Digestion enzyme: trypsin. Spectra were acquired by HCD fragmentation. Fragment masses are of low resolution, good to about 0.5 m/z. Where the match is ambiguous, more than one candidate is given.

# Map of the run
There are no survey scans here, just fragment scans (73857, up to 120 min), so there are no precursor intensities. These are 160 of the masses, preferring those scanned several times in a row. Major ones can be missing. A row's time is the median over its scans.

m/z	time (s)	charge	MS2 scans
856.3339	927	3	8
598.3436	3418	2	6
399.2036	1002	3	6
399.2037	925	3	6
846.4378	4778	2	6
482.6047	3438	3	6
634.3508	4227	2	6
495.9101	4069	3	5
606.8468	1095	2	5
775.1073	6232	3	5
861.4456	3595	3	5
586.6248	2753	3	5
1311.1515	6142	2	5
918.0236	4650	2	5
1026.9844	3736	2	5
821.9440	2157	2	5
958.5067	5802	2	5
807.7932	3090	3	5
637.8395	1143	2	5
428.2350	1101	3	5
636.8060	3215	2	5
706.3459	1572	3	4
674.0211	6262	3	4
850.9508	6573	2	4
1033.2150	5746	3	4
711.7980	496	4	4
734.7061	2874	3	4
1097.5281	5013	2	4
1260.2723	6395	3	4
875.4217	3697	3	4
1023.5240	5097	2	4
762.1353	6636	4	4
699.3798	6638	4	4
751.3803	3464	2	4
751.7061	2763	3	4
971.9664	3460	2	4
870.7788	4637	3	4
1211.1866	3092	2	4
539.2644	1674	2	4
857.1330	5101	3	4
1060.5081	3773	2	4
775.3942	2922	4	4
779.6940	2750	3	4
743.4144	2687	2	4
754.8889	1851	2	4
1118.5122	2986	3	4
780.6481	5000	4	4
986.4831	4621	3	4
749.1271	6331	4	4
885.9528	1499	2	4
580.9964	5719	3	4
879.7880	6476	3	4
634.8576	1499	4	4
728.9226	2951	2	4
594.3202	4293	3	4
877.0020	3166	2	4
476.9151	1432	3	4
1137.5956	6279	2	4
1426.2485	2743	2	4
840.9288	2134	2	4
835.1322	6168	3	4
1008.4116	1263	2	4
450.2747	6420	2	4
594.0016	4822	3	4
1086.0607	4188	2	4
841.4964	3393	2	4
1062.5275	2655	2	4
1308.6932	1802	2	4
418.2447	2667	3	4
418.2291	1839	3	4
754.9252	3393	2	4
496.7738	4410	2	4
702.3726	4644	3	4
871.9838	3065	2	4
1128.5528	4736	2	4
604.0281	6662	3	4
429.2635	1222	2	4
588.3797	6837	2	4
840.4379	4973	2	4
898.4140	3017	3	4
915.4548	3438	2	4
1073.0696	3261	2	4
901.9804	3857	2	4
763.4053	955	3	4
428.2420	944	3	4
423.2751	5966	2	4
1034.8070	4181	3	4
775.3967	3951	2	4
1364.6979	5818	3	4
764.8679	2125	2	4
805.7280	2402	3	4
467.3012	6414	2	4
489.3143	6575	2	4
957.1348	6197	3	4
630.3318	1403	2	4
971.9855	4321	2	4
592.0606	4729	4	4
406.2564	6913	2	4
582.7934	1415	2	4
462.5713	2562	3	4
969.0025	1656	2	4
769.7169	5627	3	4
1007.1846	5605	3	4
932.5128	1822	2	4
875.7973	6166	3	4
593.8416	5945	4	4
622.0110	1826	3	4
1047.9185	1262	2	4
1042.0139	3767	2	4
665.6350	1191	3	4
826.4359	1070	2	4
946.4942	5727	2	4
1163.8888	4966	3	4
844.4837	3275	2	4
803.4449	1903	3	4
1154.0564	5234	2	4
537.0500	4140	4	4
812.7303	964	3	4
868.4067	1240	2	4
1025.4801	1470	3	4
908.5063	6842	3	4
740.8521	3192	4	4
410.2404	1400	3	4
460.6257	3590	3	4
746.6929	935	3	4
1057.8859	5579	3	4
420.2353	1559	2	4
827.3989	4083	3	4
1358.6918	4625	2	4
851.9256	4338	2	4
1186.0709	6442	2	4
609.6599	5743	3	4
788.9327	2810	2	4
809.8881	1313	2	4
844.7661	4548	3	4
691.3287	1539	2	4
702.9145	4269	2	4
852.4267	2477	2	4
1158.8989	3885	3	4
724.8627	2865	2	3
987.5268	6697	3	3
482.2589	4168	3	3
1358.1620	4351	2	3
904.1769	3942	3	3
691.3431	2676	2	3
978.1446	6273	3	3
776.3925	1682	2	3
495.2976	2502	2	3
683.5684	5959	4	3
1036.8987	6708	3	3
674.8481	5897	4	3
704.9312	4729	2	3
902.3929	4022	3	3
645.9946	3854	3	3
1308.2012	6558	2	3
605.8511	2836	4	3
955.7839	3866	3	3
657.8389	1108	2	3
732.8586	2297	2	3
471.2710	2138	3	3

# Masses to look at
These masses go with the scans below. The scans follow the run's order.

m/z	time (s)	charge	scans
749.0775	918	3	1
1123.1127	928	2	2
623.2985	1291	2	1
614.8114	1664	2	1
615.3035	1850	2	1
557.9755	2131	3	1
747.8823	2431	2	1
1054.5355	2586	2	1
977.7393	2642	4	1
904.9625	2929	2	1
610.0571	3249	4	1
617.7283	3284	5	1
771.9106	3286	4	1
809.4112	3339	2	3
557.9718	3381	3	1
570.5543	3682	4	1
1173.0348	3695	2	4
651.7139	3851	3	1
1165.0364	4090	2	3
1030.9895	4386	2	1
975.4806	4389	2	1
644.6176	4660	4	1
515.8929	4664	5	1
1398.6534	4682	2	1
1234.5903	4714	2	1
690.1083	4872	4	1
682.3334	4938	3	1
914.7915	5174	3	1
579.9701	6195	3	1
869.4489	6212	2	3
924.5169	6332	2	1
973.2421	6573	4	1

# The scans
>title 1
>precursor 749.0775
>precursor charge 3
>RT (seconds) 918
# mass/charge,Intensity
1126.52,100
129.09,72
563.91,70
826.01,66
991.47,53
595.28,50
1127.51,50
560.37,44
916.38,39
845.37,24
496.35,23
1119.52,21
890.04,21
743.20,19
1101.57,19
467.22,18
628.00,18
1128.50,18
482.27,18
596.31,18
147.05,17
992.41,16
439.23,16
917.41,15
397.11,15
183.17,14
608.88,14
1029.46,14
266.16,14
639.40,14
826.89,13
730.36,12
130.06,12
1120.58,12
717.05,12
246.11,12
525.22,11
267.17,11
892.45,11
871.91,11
Matched peaks:
y1+ 147.05
y2+ 246.11
y6+ 730.36
y7+ 845.37
y8+ 916.38
y9+ 1029.46
y10+ 1126.52
y10++ 563.91
y11++ 628.00
y15++ 826.01
y16++ 890.04
y17+++ 639.40
b4+ 467.22
b5+ 595.28
b8+ 892.45
b9+ 991.47
b9++ 496.35
b10+ 1119.52
b10++ 560.37
b11++ 608.88
b16++ 871.91
y1-H2O+ 129.09
b10-H2O+ 1101.57
precursor-H2O+++ 743.20
b5+ isotope 596.31
y8+ isotope 917.41
b9+ isotope 992.41
b10+ isotope 1120.58
y10+ isotope 1127.51
Shortlist:
1. ISEHKPEAVKPLADVQEQVK (very strong)

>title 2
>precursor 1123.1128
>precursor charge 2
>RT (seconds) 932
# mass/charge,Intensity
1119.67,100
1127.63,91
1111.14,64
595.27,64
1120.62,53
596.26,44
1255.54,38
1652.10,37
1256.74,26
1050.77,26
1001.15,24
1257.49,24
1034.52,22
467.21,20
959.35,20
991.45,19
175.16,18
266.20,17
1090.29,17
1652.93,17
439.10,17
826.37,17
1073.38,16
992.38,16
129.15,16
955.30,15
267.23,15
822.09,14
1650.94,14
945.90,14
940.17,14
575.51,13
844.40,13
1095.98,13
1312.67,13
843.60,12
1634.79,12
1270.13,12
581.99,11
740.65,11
Same neutral mass as scan 1, at another charge and at about the same time. Shared peaks include scan 1's b4+, b5+, b9+, b10+ and y15++.
Matched peaks:
y15+ 1650.94
y15++ 826.37
b4+ 467.21
b5+ 595.27
b9+ 991.45
b10+ 1119.67
y1-H2O+ 129.15
b12-NH3+ 1312.67
a4+ 439.10
b10+ isotope 1120.62
Shortlist:
1. ISEHKPEAVKPLADVQEQVK (weak)

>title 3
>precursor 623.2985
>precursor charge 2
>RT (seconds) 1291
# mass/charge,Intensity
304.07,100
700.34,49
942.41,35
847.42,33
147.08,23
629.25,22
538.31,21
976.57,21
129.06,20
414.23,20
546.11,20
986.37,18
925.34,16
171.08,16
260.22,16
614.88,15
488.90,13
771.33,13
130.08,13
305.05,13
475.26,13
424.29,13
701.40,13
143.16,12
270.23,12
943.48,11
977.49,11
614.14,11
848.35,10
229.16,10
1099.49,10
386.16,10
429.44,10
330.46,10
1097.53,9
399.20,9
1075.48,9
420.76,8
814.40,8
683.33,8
Matched peaks:
y2+ 260.22
y4+ 475.26
y6+ 700.34
y7+ 814.40
y8+ 942.41
b2+ 304.07
b4+ 546.11
b6+ 771.33
b8+ 986.37
b9+ 1099.49
y1-H2O+ 129.06
y6-NH3+ 683.33
b3-H2O+ 414.23
y1+ or a1+ 147.08
precursor-H2O++ 614.14
y6+ isotope 701.40
y8+ isotope 943.48
Shortlist:
1. [Carbamyl]-MEQNPQSQLK (moderate)

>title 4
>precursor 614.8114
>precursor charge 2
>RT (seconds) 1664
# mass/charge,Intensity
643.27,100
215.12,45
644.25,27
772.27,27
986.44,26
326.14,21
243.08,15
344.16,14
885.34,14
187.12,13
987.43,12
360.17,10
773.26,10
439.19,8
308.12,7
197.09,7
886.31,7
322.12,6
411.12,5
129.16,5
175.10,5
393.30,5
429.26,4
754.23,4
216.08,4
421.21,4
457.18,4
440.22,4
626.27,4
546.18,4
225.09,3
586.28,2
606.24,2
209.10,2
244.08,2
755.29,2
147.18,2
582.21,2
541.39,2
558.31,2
Matched peaks:
y1+ 175.10
y3+ 360.17
y5+ 546.18
y6+ 643.27
y6++ 322.12
y7+ 772.27
y8+ 885.34
y9+ 986.44
b2+ 243.08
b3+ 344.16
b5+ 586.28
y6-NH3+ 626.27
b2-H2O+ 225.09
b3-H2O+ 326.14
b4-H2O+ 439.19
a2+ 215.12
a4+ 429.26
a5+ 558.31
y6+ isotope 644.25
y7+ isotope 773.26
y8+ isotope 886.31
y9+ isotope 987.43
Shortlist:
1. EITLEPADNAR (very strong)

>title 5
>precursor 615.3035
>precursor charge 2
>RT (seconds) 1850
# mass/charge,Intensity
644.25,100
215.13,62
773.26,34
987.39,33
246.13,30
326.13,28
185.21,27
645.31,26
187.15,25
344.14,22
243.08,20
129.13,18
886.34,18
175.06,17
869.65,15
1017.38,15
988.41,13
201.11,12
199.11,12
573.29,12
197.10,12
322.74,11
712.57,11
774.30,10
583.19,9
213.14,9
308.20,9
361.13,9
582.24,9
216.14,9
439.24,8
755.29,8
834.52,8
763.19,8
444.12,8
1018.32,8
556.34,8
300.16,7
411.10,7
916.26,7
Relative to scan 4, this peptide measures about 0.98 Da heavier. Shared peaks include that scan's b2+, b3+ and y1+.
Matched peaks:
y1+ 175.06
y2+ 246.13
y3+ 361.13
y6+ 644.25
y6++ 322.74
y7+ 773.26
y8+ 886.34
y8++ 444.12
y9+ 987.39
b2+ 243.08
b3+ 344.14
y7-H2O+ 755.29
b3-H2O+ 326.13
b4-H2O+ 439.24
a2+ 215.13
y6+ isotope 645.31
y7+ isotope 774.30
y9+ isotope 988.41
Shortlist:
1. EITLEPADN[Deamidated]AR (very strong)

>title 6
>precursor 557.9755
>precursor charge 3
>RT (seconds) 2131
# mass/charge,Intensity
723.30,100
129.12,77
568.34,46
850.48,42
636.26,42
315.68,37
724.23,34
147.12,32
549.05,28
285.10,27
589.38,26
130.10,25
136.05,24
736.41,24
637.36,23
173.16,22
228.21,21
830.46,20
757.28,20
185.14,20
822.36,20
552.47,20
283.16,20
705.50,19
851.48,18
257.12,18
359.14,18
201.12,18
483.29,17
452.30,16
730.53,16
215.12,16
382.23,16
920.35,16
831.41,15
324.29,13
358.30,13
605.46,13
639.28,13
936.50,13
Matched peaks:
y1+ 147.12
y5+ 636.26
y6+ 723.30
y7+ 822.36
y8+ 936.50
b5+ 568.34
b7+ 736.41
b8+ 850.48
y1-H2O+ 129.12
b4-NH3+ 452.30
y5+ isotope 637.36
y6+ isotope 724.23
b8+ isotope 851.48
Shortlist:
1. LKLNVPANVSTEQMK (strong)

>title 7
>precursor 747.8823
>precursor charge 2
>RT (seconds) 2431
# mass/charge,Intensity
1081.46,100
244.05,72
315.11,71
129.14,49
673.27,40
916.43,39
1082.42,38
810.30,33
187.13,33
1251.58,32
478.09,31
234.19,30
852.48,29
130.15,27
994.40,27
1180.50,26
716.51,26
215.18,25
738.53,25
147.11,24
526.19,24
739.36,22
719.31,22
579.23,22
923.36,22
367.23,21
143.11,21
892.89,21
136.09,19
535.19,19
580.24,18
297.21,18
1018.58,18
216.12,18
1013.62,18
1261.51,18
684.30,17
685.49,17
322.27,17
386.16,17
Matched peaks:
y1+ 147.11
y2+ 234.19
y4+ 526.19
y5+ 673.27
y6+ 810.30
y7+ 923.36
y8+ 994.40
y9+ 1081.46
y10+ 1180.50
y11+ 1251.58
b3+ 244.05
b4+ 315.11
b12+ 1261.51
y1-H2O+ 129.14
b4-H2O+ 297.21
a5+ 386.16
imm. Y 136.09
y9+ isotope 1082.42
Shortlist:
1. SGVAVSALHFYESK (very strong)

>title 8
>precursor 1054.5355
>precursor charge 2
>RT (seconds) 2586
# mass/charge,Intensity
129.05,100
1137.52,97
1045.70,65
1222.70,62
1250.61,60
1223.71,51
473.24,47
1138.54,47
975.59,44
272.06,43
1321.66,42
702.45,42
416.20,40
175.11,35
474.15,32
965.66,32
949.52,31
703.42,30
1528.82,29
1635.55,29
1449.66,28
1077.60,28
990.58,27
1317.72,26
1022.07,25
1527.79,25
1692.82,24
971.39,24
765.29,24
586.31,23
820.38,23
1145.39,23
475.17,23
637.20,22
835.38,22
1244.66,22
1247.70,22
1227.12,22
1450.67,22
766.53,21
Matched peaks:
y1+ 175.11
y5+ 586.31
y7+ 820.38
y8+ 949.52
y10+ 1137.52
y11+ 1250.61
y12+ 1321.66
y13+ 1449.66
y16+ 1692.82
y18++ 975.59
b4+ 416.20
b10+ 971.39
y2-NH3+ 272.06
y4+ or b5+ 473.24
precursor-H2O++ 1045.70
y10+ isotope 1138.54
y13+ isotope 1450.67
Shortlist:
1. SAKEGGEQAISTEAYIALNR (very strong)

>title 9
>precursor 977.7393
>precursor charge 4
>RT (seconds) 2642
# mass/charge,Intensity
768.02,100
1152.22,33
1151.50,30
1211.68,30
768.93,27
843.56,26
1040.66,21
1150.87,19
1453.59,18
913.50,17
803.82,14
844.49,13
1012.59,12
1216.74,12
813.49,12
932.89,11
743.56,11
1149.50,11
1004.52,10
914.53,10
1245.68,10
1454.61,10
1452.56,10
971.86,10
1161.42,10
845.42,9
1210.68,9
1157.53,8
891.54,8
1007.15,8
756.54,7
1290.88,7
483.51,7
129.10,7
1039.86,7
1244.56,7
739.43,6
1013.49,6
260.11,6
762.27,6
Matched peaks:
y8+ 913.50
y9+ 1012.59
y11+ 1210.68
y18++ 1039.86
y20++ 1161.42
y21++ 1211.68
y26+++ 1007.15
b2+ 260.11
b6+ 762.27
b10+ 1244.56
b20++ 1245.68
b29+++ 1157.53
y1-H2O+ 129.10
y6-H2O+ 739.43
y20-H2O++ 1152.22
y25-H2O++ or y25-NH3++ 1452.56
y8+ isotope 914.53
y9+ isotope 1013.49
Shortlist:
1. MQQENMKPQEQ[Deamidated]LTLEPYERDHAVVVGVYRPPPK (very weak)
2. MQQENMKPQ[Deamidated]EQLTLEPYERDHAVVVGVYRPPPK (very weak)
3. MQQEN[Deamidated]MKPQEQLTLEPYERDHAVVVGVYRPPPK (very weak)
4. MQQENMKPQEQLTLEPYERDHAVVVGVYRPPPK as its M+1 isotope (very weak)

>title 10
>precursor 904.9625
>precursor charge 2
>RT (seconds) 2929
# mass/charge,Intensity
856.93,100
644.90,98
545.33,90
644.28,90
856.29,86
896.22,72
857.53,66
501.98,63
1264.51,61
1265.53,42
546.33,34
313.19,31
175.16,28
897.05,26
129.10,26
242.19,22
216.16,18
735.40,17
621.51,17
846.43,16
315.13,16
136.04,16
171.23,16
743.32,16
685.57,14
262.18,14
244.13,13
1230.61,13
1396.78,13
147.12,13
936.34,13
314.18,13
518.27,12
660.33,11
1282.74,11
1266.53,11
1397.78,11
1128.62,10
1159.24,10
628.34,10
Matched peaks:
y1+ 175.16
y2+ 262.18
y5+ 545.33
y6+ 660.33
y8+ 846.43
y9++ 501.98
y11+ 1230.61
y12++ 644.28
b3+ 244.13
b12+ 1264.51
a2+ 129.10
a3+ 216.16
precursor-H2O++ 896.22
imm. Y 136.04
y5+ isotope 546.33
b12+ isotope 1265.53
Shortlist:
1. GVSYDGLDRSVDVAISR (very strong)

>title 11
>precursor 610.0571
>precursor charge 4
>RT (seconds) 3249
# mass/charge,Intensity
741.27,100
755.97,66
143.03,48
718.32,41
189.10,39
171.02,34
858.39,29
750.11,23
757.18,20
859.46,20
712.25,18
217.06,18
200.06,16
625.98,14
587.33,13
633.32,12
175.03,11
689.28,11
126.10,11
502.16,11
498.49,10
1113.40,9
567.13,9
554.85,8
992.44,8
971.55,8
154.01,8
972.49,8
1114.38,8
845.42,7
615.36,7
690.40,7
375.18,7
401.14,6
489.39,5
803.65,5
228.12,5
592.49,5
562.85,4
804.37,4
Matched peaks:
y1+ 175.03
y3+ 401.14
y4+ 502.16
y5+ 615.36
y7+ 858.39
y8+ 971.55
y9++ 554.85
y18+++ 741.27
b2+ 217.06
a2+ 189.10
y7+ isotope 859.46
Shortlist:
1. SEN[Deamidated]GYRTYTQQHLNELTLLR (moderate)
2. SENGYRTYTQQHLN[Deamidated]ELTLLR (very weak)
3. SENGYR[Deamidated]TYTQQHLNELTLLR (very weak)
Too few site-determining ions to place the modification firmly.

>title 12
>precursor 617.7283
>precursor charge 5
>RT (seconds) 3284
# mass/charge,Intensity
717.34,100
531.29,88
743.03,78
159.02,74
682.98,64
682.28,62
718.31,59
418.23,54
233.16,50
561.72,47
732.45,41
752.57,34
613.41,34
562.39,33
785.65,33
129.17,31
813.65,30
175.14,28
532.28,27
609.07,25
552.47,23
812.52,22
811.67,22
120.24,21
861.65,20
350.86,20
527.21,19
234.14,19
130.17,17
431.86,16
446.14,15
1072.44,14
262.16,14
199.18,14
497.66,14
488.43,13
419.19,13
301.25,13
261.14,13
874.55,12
Matched peaks:
y1+ 175.14
y3+ 418.23
y4+ 531.29
y5+ 717.34
y9+ 1072.44
y15++ 861.65
b2+ 261.14
b9++ 561.72
b11++ 682.28
b15++ 874.55
b20+++ 752.57
a2+ 233.16
imm. W 159.02
y3+ isotope 419.19
y4+ isotope 532.28
y5+ isotope 718.31
Shortlist:
1. FIDNPRHIEIQVLGDKHGNALWLNER (very strong)

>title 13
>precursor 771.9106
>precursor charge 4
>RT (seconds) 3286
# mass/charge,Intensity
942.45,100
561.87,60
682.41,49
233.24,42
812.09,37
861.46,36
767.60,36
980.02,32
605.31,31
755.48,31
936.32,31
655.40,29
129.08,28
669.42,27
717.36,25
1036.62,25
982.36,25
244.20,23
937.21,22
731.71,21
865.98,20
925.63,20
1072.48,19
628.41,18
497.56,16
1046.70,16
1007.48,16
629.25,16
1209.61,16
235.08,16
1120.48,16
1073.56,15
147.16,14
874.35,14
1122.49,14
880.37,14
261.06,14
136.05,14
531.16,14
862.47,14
Same neutral mass as scan 12, in a different charge state and at about the same time. The peaks in common include that scan's b2+, b9++, b11++, b15++, y4+, y5+, y9+ and y15++.
Matched peaks:
y4+ 531.16
y5+ 717.36
y9+ 1072.48
y10+ 1209.61
y10++ 605.31
y11++ 669.42
y13++ 755.48
y14++ 812.09
y15++ 861.46
y16++ 925.63
y17++ 982.36
y17+++ 655.40
y18++ 1046.70
y24+++ 942.45
y25+++ 980.02
b2+ 261.06
b7+ 880.37
b8++ 497.56
b9+ 1122.49
b9++ 561.87
b11++ 682.41
b15++ 874.35
b17++ 1007.48
a2+ 233.24
precursor-H2O++++ 767.60
y9+ isotope 1073.56
Shortlist:
1. FIDNPRHIEIQVLGDKHGNALWLNER (very strong)

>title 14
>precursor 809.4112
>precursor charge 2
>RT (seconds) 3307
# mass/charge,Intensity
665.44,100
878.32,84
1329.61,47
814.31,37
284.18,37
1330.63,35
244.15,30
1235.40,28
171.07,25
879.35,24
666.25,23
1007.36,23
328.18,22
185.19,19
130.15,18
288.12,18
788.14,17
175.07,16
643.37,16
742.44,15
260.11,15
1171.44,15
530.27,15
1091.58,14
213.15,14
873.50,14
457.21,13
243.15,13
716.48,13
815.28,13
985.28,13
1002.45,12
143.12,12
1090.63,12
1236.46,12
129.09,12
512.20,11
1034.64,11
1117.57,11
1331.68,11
Matched peaks:
y1+ 175.07
y4+ 530.27
y5+ 643.37
y6+ 742.44
y7+ 873.50
y8+ 1002.45
y9+ 1117.57
y11+ 1329.61
y4-H2O+ 512.20
a2+ 260.11
b2+ or y2+ 288.12
y11++ or b11++ 665.44
y11+ isotope 1330.63
Shortlist:
1. WTPDDEMVLNKLR as its M+1 isotope (very strong)

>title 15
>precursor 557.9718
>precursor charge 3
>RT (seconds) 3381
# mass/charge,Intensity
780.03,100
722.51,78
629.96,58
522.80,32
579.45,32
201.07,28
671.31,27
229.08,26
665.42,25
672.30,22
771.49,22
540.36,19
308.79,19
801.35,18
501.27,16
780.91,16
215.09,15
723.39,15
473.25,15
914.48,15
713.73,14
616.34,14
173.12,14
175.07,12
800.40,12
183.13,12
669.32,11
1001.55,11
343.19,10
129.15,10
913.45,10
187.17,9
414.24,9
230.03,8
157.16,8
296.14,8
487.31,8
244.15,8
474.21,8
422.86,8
Matched peaks:
y1+ 175.07
y5+ 616.34
y5++ 308.79
y7++ 422.86
y9++ 522.80
y10++ 579.45
y11++ 629.96
y12++ 665.42
y13++ 722.51
y14++ 780.03
b2+ 229.08
b3+ 343.19
y1-H2O+ 157.16
a2+ 201.07
b4+ or y3-H2O+ 414.24
Shortlist:
1. IDNATLAELDALRTR (very strong)

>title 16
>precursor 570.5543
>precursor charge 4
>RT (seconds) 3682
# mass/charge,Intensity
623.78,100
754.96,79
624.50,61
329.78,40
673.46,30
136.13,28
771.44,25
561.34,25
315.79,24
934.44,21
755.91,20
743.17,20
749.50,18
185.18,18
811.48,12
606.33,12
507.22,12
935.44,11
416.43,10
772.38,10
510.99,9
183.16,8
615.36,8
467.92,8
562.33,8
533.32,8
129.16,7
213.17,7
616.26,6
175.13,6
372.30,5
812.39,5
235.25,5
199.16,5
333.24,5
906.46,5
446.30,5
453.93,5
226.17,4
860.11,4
Matched peaks:
y1+ 175.13
y3+ 333.24
y4+ 446.30
y9++ 510.99
y11++ 623.78
y11+++ 416.43
y12++ 673.46
y13++ 754.96
y14++ 811.48
y15++ 860.11
b5+ 561.34
b6++ 329.78
b7+ 771.44
b8+ 934.44
b8++ 467.92
b2-H2O+ 226.17
a8+ 906.46
imm. Y 136.13
b5+ isotope 562.33
b7+ isotope 772.38
b8+ isotope 935.44
Shortlist:
1. SRFGLPIYVPEREASMLASR (strong)

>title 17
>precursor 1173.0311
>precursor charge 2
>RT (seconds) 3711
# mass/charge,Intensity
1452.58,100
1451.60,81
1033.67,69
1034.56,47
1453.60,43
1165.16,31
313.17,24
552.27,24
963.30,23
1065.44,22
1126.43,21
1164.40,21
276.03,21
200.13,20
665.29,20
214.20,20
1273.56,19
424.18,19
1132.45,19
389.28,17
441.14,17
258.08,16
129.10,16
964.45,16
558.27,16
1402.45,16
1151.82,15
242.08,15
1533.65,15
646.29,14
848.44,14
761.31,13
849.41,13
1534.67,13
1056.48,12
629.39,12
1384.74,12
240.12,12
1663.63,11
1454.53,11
Matched peaks:
y2+ 276.03
y3+ 389.28
y5+ 646.29
y6+ 761.31
y7+ 848.44
y8+ 963.30
y9+ 1126.43
y10+ 1273.56
y11+ 1402.45
y13+ 1663.63
b2+ 242.08
b3+ 313.17
b4+ 441.14
y1-H2O+ 129.10
y2-H2O+ 258.08
y5-NH3+ 629.39
b4-NH3+ 424.18
b5-NH3+ 552.27
b6-NH3+ 665.29
a2+ 214.20
y8+ isotope 964.45
Shortlist:
1. QLAQQLNM[Oxidation]EFYDSDQEIEK (very strong)

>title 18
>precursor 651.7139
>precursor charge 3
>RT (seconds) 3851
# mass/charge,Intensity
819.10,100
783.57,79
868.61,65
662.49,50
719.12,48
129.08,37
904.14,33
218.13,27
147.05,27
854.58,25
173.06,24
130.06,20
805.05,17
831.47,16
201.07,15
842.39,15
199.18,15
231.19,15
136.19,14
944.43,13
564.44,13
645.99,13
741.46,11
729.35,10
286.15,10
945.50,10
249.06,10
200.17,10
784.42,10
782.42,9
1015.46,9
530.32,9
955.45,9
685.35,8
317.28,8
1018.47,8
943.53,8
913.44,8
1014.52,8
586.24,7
Matched peaks:
y1+ 147.05
y2+ 218.13
y3+ 317.28
y7+ 729.35
b8+ 1014.52
b9++ 564.44
b11++ 662.49
b12++ 719.12
b13++ 783.57
b14++ 819.10
b15++ 868.61
b16++ 904.14
y1-H2O+ 129.08
y2-NH3+ 201.07
precursor-H2O+++ 645.99
Shortlist:
1. [Acetyl]-KISNIREMLPVLEAVAK (very weak)
2. K[Acetyl]ISNIREMLPVLEAVAK (very weak)
Too few site-determining ions to place the modification firmly.

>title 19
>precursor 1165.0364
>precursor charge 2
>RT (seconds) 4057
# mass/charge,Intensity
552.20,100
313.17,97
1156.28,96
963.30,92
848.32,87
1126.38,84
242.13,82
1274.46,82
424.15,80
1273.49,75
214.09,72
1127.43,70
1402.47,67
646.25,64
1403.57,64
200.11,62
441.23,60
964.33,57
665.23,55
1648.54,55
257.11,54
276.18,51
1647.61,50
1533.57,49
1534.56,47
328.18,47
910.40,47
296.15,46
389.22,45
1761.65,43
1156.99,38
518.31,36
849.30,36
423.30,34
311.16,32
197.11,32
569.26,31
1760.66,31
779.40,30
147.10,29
Relative to scan 17, the neutral mass is about 15.99 Da lighter. Shared peaks include that scan's y2+, y3+, y5+, y7+, y8+, y9+, y10+ and y11+. Shifted by that mass: scan 17's y13+ to 1647.61.
Matched peaks:
y1+ 147.10
y2+ 276.18
y3+ 389.22
y4+ 518.31
y5+ 646.25
y7+ 848.32
y8+ 963.30
y9+ 1126.38
y10+ 1273.49
y11+ 1402.47
y12+ 1533.57
y13+ 1647.61
y14+ 1760.66
b2+ 242.13
b3+ 313.17
b4+ 441.23
b5+ 569.26
b3-NH3+ 296.15
b4-NH3+ 424.15
b5-NH3+ 552.20
b6-NH3+ 665.23
b7-NH3+ 779.40
b8-NH3+ 910.40
a2+ 214.09
precursor-H2O++ 1156.28
precursor-NH3++ 1156.99
y7+ isotope 849.30
y8+ isotope 964.33
y9+ isotope 1127.43
y11+ isotope 1403.57
y12+ isotope 1534.56
y13+ isotope 1648.54
Shortlist:
1. QLAQQLNMEFYDSDQEIEK (very strong)

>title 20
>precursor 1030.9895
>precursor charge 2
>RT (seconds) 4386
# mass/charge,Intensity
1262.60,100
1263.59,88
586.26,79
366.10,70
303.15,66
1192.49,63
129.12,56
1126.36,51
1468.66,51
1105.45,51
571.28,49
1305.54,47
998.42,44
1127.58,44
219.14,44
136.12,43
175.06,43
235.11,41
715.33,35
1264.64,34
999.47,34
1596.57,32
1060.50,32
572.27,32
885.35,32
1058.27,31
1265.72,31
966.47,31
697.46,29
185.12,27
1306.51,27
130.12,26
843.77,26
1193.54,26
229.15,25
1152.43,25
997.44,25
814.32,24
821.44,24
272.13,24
Matched peaks:
y1+ 175.06
y2+ 303.15
y5+ 586.26
y6+ 715.33
y7+ 814.32
y8+ 885.35
y10+ 1105.45
y11+ 1192.49
y12+ 1305.54
y13+ 1468.66
y14+ 1596.57
b2+ 219.14
b3+ 366.10
imm. Y 136.12
y11+ isotope 1193.54
y12+ isotope 1306.51
Shortlist:
1. M[Oxidation]AFVQYLSGYAVEPADQR (very strong)

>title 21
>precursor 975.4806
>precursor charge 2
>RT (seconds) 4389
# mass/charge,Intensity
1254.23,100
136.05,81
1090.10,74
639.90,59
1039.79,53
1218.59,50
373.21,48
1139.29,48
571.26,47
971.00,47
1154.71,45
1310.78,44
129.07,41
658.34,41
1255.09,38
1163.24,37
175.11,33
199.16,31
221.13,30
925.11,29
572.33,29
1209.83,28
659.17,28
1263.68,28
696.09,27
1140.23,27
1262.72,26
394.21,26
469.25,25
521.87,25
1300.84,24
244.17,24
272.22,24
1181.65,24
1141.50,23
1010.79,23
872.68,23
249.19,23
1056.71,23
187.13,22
Matched peaks: no assignments
Shortlist: no peptide assigned

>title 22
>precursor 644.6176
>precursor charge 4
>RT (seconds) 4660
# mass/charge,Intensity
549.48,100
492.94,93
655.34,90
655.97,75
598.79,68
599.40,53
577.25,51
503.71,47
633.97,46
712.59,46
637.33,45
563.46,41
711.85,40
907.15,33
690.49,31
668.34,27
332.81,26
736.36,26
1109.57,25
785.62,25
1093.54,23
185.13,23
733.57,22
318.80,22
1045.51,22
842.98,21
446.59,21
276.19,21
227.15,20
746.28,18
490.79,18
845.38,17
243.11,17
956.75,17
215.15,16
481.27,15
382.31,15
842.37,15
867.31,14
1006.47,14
Matched peaks:
y9++ 492.94
y10++ 549.48
y11++ 598.79
y12++ 655.34
y13++ 711.85
y14++ 785.62
y15++ 842.98
y16++ 907.15
y17++ 956.75
b4++ 276.19
b5++ 332.81
b6++ 382.31
b7++ 446.59
b8+ 1006.47
b8++ 503.71
b9++ 577.25
b10++ 633.97
b11++ 690.49
b6-NH3+ 746.28
Shortlist:
1. ERHQIVENFLLVLGVSPEIARR (very strong)

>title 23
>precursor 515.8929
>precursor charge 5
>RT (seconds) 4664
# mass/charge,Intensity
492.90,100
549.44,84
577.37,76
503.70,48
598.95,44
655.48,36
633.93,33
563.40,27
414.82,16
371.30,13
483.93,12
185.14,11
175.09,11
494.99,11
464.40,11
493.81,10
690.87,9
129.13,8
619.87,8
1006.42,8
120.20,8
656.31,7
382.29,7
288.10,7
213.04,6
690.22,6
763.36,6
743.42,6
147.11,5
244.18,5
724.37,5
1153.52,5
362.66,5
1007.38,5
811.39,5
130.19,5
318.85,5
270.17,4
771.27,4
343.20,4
The same neutral mass as scan 22, in a different charge state and at about the same time. Shared peaks include that scan's b8++, b9++, b10++, b11++, y9++, y10++, y11++ and y12++.
Matched peaks:
y1+ 175.09
y6++ 371.30
y7++ 414.82
y8++ 464.40
y9++ 492.90
y10++ 549.44
y11++ 598.95
y12++ 655.48
b6+ 763.36
b6++ 382.29
b8+ 1006.42
b8++ 503.70
b9+ 1153.52
b9++ 577.37
b10++ 633.93
b11++ 690.87
y6-NH3+ 724.37
y7-NH3+ 811.39
b8-H2O++ 494.99
imm. F 120.20
b8+ isotope 1007.38
Shortlist:
1. ERHQIVENFLLVLGVSPEIARR (very strong)

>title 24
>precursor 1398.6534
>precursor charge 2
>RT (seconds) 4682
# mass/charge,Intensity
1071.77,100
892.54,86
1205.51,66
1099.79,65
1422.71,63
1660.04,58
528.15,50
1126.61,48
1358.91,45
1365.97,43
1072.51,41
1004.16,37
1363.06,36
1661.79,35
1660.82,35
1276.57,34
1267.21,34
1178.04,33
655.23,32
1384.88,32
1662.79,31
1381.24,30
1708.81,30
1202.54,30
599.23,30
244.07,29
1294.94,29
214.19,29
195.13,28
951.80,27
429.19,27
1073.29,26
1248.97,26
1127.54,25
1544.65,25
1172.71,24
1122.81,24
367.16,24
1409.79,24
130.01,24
Matched peaks:
y8+ 892.54
y11+ 1205.51
y20++ 1099.79
b2+ 195.13
b4+ 429.19
b5+ 528.15
b6+ 599.23
y2-H2O+ 244.07
a12+ or b23-H2O++ 1202.54
Shortlist:
1. GHAYVADNGDVMFDVPTDPTYGVLSR (strong)

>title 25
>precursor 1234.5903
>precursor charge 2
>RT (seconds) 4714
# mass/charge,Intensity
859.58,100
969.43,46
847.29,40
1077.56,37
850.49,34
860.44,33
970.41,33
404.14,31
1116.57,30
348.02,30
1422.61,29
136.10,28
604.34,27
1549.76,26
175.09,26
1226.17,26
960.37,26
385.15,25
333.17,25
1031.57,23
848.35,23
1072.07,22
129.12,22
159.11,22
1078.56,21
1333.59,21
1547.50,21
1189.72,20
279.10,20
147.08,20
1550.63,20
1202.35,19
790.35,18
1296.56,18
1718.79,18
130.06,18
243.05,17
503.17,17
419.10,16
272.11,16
Matched peaks:
y1+ 147.08
y2+ 333.17
y3+ 404.14
y4+ 503.17
y5+ 604.34
y6+ 790.35
y7+ 847.29
y8+ 960.37
y9+ 1031.57
y11+ 1189.72
y13+ 1333.59
y15+ 1549.76
y17++ 859.58
y21++ 1077.56
b8+ 848.35
y1-H2O+ 129.12
y17-H2O++ 850.49
imm. Y 136.10
y15+ isotope 1550.63
Shortlist:
1. TGRYDSAPATDGSGTALGWTVAWK (very strong)

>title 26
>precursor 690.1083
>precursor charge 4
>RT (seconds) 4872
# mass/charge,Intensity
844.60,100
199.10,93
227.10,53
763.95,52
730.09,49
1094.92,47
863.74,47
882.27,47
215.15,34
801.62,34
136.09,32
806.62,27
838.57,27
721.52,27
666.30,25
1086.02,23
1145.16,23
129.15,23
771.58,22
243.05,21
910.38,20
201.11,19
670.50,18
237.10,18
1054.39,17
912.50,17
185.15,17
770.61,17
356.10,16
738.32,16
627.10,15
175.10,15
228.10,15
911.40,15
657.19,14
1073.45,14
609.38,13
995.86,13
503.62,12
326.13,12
Matched peaks:
y7+ 910.38
y8+ 1073.45
y18++ 1094.92
y18+++ 730.09
y19++ 1145.16
y19+++ 763.95
y20+++ 801.62
y21+++ 844.60
y22+++ 882.27
b2+ 227.10
b3+ 356.10
y1-H2O+ 129.15
a2+ 199.10
y5+ or y11++ 666.30
imm. Y 136.09
y7+ isotope 911.40
Shortlist:
1. ILEITPERVIDFSGNYEDYLRSK (strong)

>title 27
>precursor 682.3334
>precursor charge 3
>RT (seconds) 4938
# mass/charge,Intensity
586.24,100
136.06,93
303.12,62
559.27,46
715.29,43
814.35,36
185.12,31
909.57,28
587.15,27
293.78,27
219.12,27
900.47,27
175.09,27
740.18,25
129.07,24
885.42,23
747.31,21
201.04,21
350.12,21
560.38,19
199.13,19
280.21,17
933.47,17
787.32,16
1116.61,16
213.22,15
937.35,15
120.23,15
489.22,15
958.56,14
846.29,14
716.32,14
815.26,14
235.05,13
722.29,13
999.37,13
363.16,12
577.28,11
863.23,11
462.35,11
Relative to scan 20, the neutral mass is about 15.99 Da lighter. Shared peaks include that scan's y1+, y2+, y5+, y6+, y7+ and y8+. Moved by the same mass: that scan's b3+ to 350.12.
Matched peaks:
y1+ 175.09
y2+ 303.12
y4+ 489.22
y5+ 586.24
y5++ 293.78
y6+ 715.29
y7+ 814.35
y8+ 885.42
b3+ 350.12
b5+ 577.28
b6+ 740.18
b2-H2O+ 185.12
b5-H2O+ 559.27
b6-H2O+ 722.29
imm. Y 136.06
b5-H2O+ isotope 560.38
y5+ isotope 587.15
y6+ isotope 716.32
y7+ isotope 815.26
Shortlist:
1. MAFVQYLSGYAVEPADQR (very strong)

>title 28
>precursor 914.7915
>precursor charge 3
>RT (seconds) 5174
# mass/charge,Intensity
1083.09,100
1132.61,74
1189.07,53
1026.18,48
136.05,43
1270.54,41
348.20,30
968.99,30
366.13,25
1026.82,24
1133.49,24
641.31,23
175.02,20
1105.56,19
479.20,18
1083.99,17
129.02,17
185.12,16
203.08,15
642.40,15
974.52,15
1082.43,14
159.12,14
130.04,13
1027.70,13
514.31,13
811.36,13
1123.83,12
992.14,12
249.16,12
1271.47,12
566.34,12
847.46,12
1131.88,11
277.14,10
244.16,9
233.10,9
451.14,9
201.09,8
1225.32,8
Matched peaks: no assignments
Shortlist: no peptide assigned

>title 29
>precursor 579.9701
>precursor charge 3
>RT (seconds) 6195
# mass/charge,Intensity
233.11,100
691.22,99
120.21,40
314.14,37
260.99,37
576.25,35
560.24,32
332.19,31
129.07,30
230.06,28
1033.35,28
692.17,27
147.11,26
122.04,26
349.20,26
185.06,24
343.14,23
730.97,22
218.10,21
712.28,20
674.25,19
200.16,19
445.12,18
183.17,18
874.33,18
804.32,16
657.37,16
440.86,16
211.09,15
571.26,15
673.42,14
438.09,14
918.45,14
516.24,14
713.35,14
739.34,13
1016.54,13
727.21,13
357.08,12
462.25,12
Matched peaks:
y1+ 147.11
y2+ 218.10
y3+ 349.20
y4+ 462.25
y5+ 576.25
y6+ 691.22
y7+ 804.32
y8+ 918.45
y9+ 1033.35
y13++ 739.34
b2+ 260.99
b4+ 445.12
y1-H2O+ 129.07
y6-NH3+ 674.25
a2+ 233.11
imm. F 120.21
y6+ isotope 692.17
Shortlist:
1. FLPSFIDNIDNLMAK (very strong)

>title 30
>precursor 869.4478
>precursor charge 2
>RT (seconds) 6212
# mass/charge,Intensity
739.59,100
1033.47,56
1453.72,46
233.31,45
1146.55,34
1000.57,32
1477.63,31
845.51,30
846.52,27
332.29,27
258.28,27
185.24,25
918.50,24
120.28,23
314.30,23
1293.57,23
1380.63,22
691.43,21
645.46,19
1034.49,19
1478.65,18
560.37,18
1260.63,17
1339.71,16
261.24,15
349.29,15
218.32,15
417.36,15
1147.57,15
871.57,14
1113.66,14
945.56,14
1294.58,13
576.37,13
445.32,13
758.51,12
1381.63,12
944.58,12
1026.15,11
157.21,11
Same neutral mass as scan 29, in a different charge state and at about the same time. Shared peaks include that scan's b4+, y2+, y3+, y5+, y6+, y8+, y9+ and y13++.
Matched peaks:
y2+ 218.32
y3+ 349.29
y5+ 576.37
y6+ 691.43
y8+ 918.50
y9+ 1033.47
y10+ 1146.55
y11+ 1293.57
y12+ 1380.63
y13+ 1477.63
y13++ 739.59
b2+ 261.24
b4+ 445.32
a2+ 233.31
a4+ 417.36
y9+ isotope 1034.49
y10+ isotope 1147.57
y11+ isotope 1294.58
y12+ isotope 1381.63
y13+ isotope 1478.65
Shortlist:
1. FLPSFIDNIDNLMAK (very strong)

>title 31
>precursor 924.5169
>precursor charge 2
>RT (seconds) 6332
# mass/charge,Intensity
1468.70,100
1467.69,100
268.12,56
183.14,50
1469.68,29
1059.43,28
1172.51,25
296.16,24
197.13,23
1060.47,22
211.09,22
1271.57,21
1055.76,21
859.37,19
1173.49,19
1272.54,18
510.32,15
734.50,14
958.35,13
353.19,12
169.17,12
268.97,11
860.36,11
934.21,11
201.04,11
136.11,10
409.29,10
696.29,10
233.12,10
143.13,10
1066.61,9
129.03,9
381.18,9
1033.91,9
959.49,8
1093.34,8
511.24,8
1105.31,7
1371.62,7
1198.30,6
Matched peaks:
y4+ 510.32
y6+ 696.29
y7+ 859.37
y8+ 958.35
y9+ 1059.43
y10+ 1172.51
y11+ 1271.57
y13+ 1467.69
y13++ 734.50
b3+ 268.12
b4+ 381.18
a2+ 143.13
a4+ 353.19
imm. Y 136.11
y7+ isotope 860.36
y8+ isotope 959.49
y9+ isotope 1060.47
y10+ isotope 1173.49
y11+ isotope 1272.54
y13+ isotope 1468.70
Shortlist:
1. GLPIPVVITVYADRSFT (very strong)

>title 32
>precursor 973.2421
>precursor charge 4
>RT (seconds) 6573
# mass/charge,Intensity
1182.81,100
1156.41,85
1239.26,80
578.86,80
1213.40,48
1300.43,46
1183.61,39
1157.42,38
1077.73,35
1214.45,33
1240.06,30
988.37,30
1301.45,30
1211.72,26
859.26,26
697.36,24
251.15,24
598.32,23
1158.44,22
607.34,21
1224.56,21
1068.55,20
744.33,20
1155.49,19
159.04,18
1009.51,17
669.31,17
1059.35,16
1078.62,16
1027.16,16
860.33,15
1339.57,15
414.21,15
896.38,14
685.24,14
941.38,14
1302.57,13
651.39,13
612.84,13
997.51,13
Matched peaks:
y6+ 744.33
y7+ 859.26
y8+ 988.37
y9+ 1059.35
y10+ 1156.41
y11+ 1213.40
y11++ 607.34
y12+ 1300.43
y18++ 997.51
y22++ 1211.72
b2+ 251.15
b3+ 414.21
b5+ 598.32
b6+ 697.36
b8+ 941.38
b10+ 1155.49
b18++ 1027.16
b18+++ 685.24
b19++ 1077.73
b21++ 1182.81
b22++ 1239.26
b24++ 1339.57
b11-H2O+ 1224.56
b19-H2O++ 1068.55
a6+ or b12-H2O++ 669.31
y7+ isotope 860.33
y10+ isotope 1157.42
y11+ isotope 1214.45
y12+ isotope 1301.45
Shortlist:
1. LHYALVDEVDSILIDEARTPLIISGPAEDSSEMYK (very strong)

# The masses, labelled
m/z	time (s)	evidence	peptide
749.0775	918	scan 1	ISEHKPEAVKPLADVQEQVK
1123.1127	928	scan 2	ISEHKPEAVKPLADVQEQVK (uncertain)
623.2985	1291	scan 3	[Carbamyl]-MEQNPQSQLK (uncertain)
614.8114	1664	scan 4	EITLEPADNAR
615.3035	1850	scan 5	EITLEPADN[Deamidated]AR
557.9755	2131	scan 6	LKLNVPANVSTEQMK
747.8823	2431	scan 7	SGVAVSALHFYESK
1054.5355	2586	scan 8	SAKEGGEQAISTEAYIALNR
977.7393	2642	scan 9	MQQENMKPQEQ[Deamidated]LTLEPYERDHAVVVGVYRPPPK (only a guess)
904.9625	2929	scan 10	GVSYDGLDRSVDVAISR
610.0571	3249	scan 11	SEN[Deamidated]GYRTYTQQHLNELTLLR (uncertain)
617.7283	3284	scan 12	FIDNPRHIEIQVLGDKHGNALWLNER
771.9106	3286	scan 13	FIDNPRHIEIQVLGDKHGNALWLNER
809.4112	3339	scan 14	WTPDDEMVLNKLR as its M+1 isotope
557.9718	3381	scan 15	IDNATLAELDALRTR
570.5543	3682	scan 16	SRFGLPIYVPEREASMLASR
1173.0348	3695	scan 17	QLAQQLNM[Oxidation]EFYDSDQEIEK
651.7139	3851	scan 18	[Acetyl]-KISNIREMLPVLEAVAK (only a guess)
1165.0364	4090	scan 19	QLAQQLNMEFYDSDQEIEK
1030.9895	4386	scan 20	M[Oxidation]AFVQYLSGYAVEPADQR
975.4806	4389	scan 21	not assigned
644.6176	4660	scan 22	ERHQIVENFLLVLGVSPEIARR
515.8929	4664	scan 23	ERHQIVENFLLVLGVSPEIARR
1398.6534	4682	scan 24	GHAYVADNGDVMFDVPTDPTYGVLSR
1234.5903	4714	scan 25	TGRYDSAPATDGSGTALGWTVAWK
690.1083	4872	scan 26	ILEITPERVIDFSGNYEDYLRSK
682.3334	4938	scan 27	MAFVQYLSGYAVEPADQR
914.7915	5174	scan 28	not assigned
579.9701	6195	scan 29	FLPSFIDNIDNLMAK
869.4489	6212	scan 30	FLPSFIDNIDNLMAK
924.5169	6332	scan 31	GLPIPVVITVYADRSFT
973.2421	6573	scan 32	LHYALVDEVDSILIDEARTPLIISGPAEDSSEMYK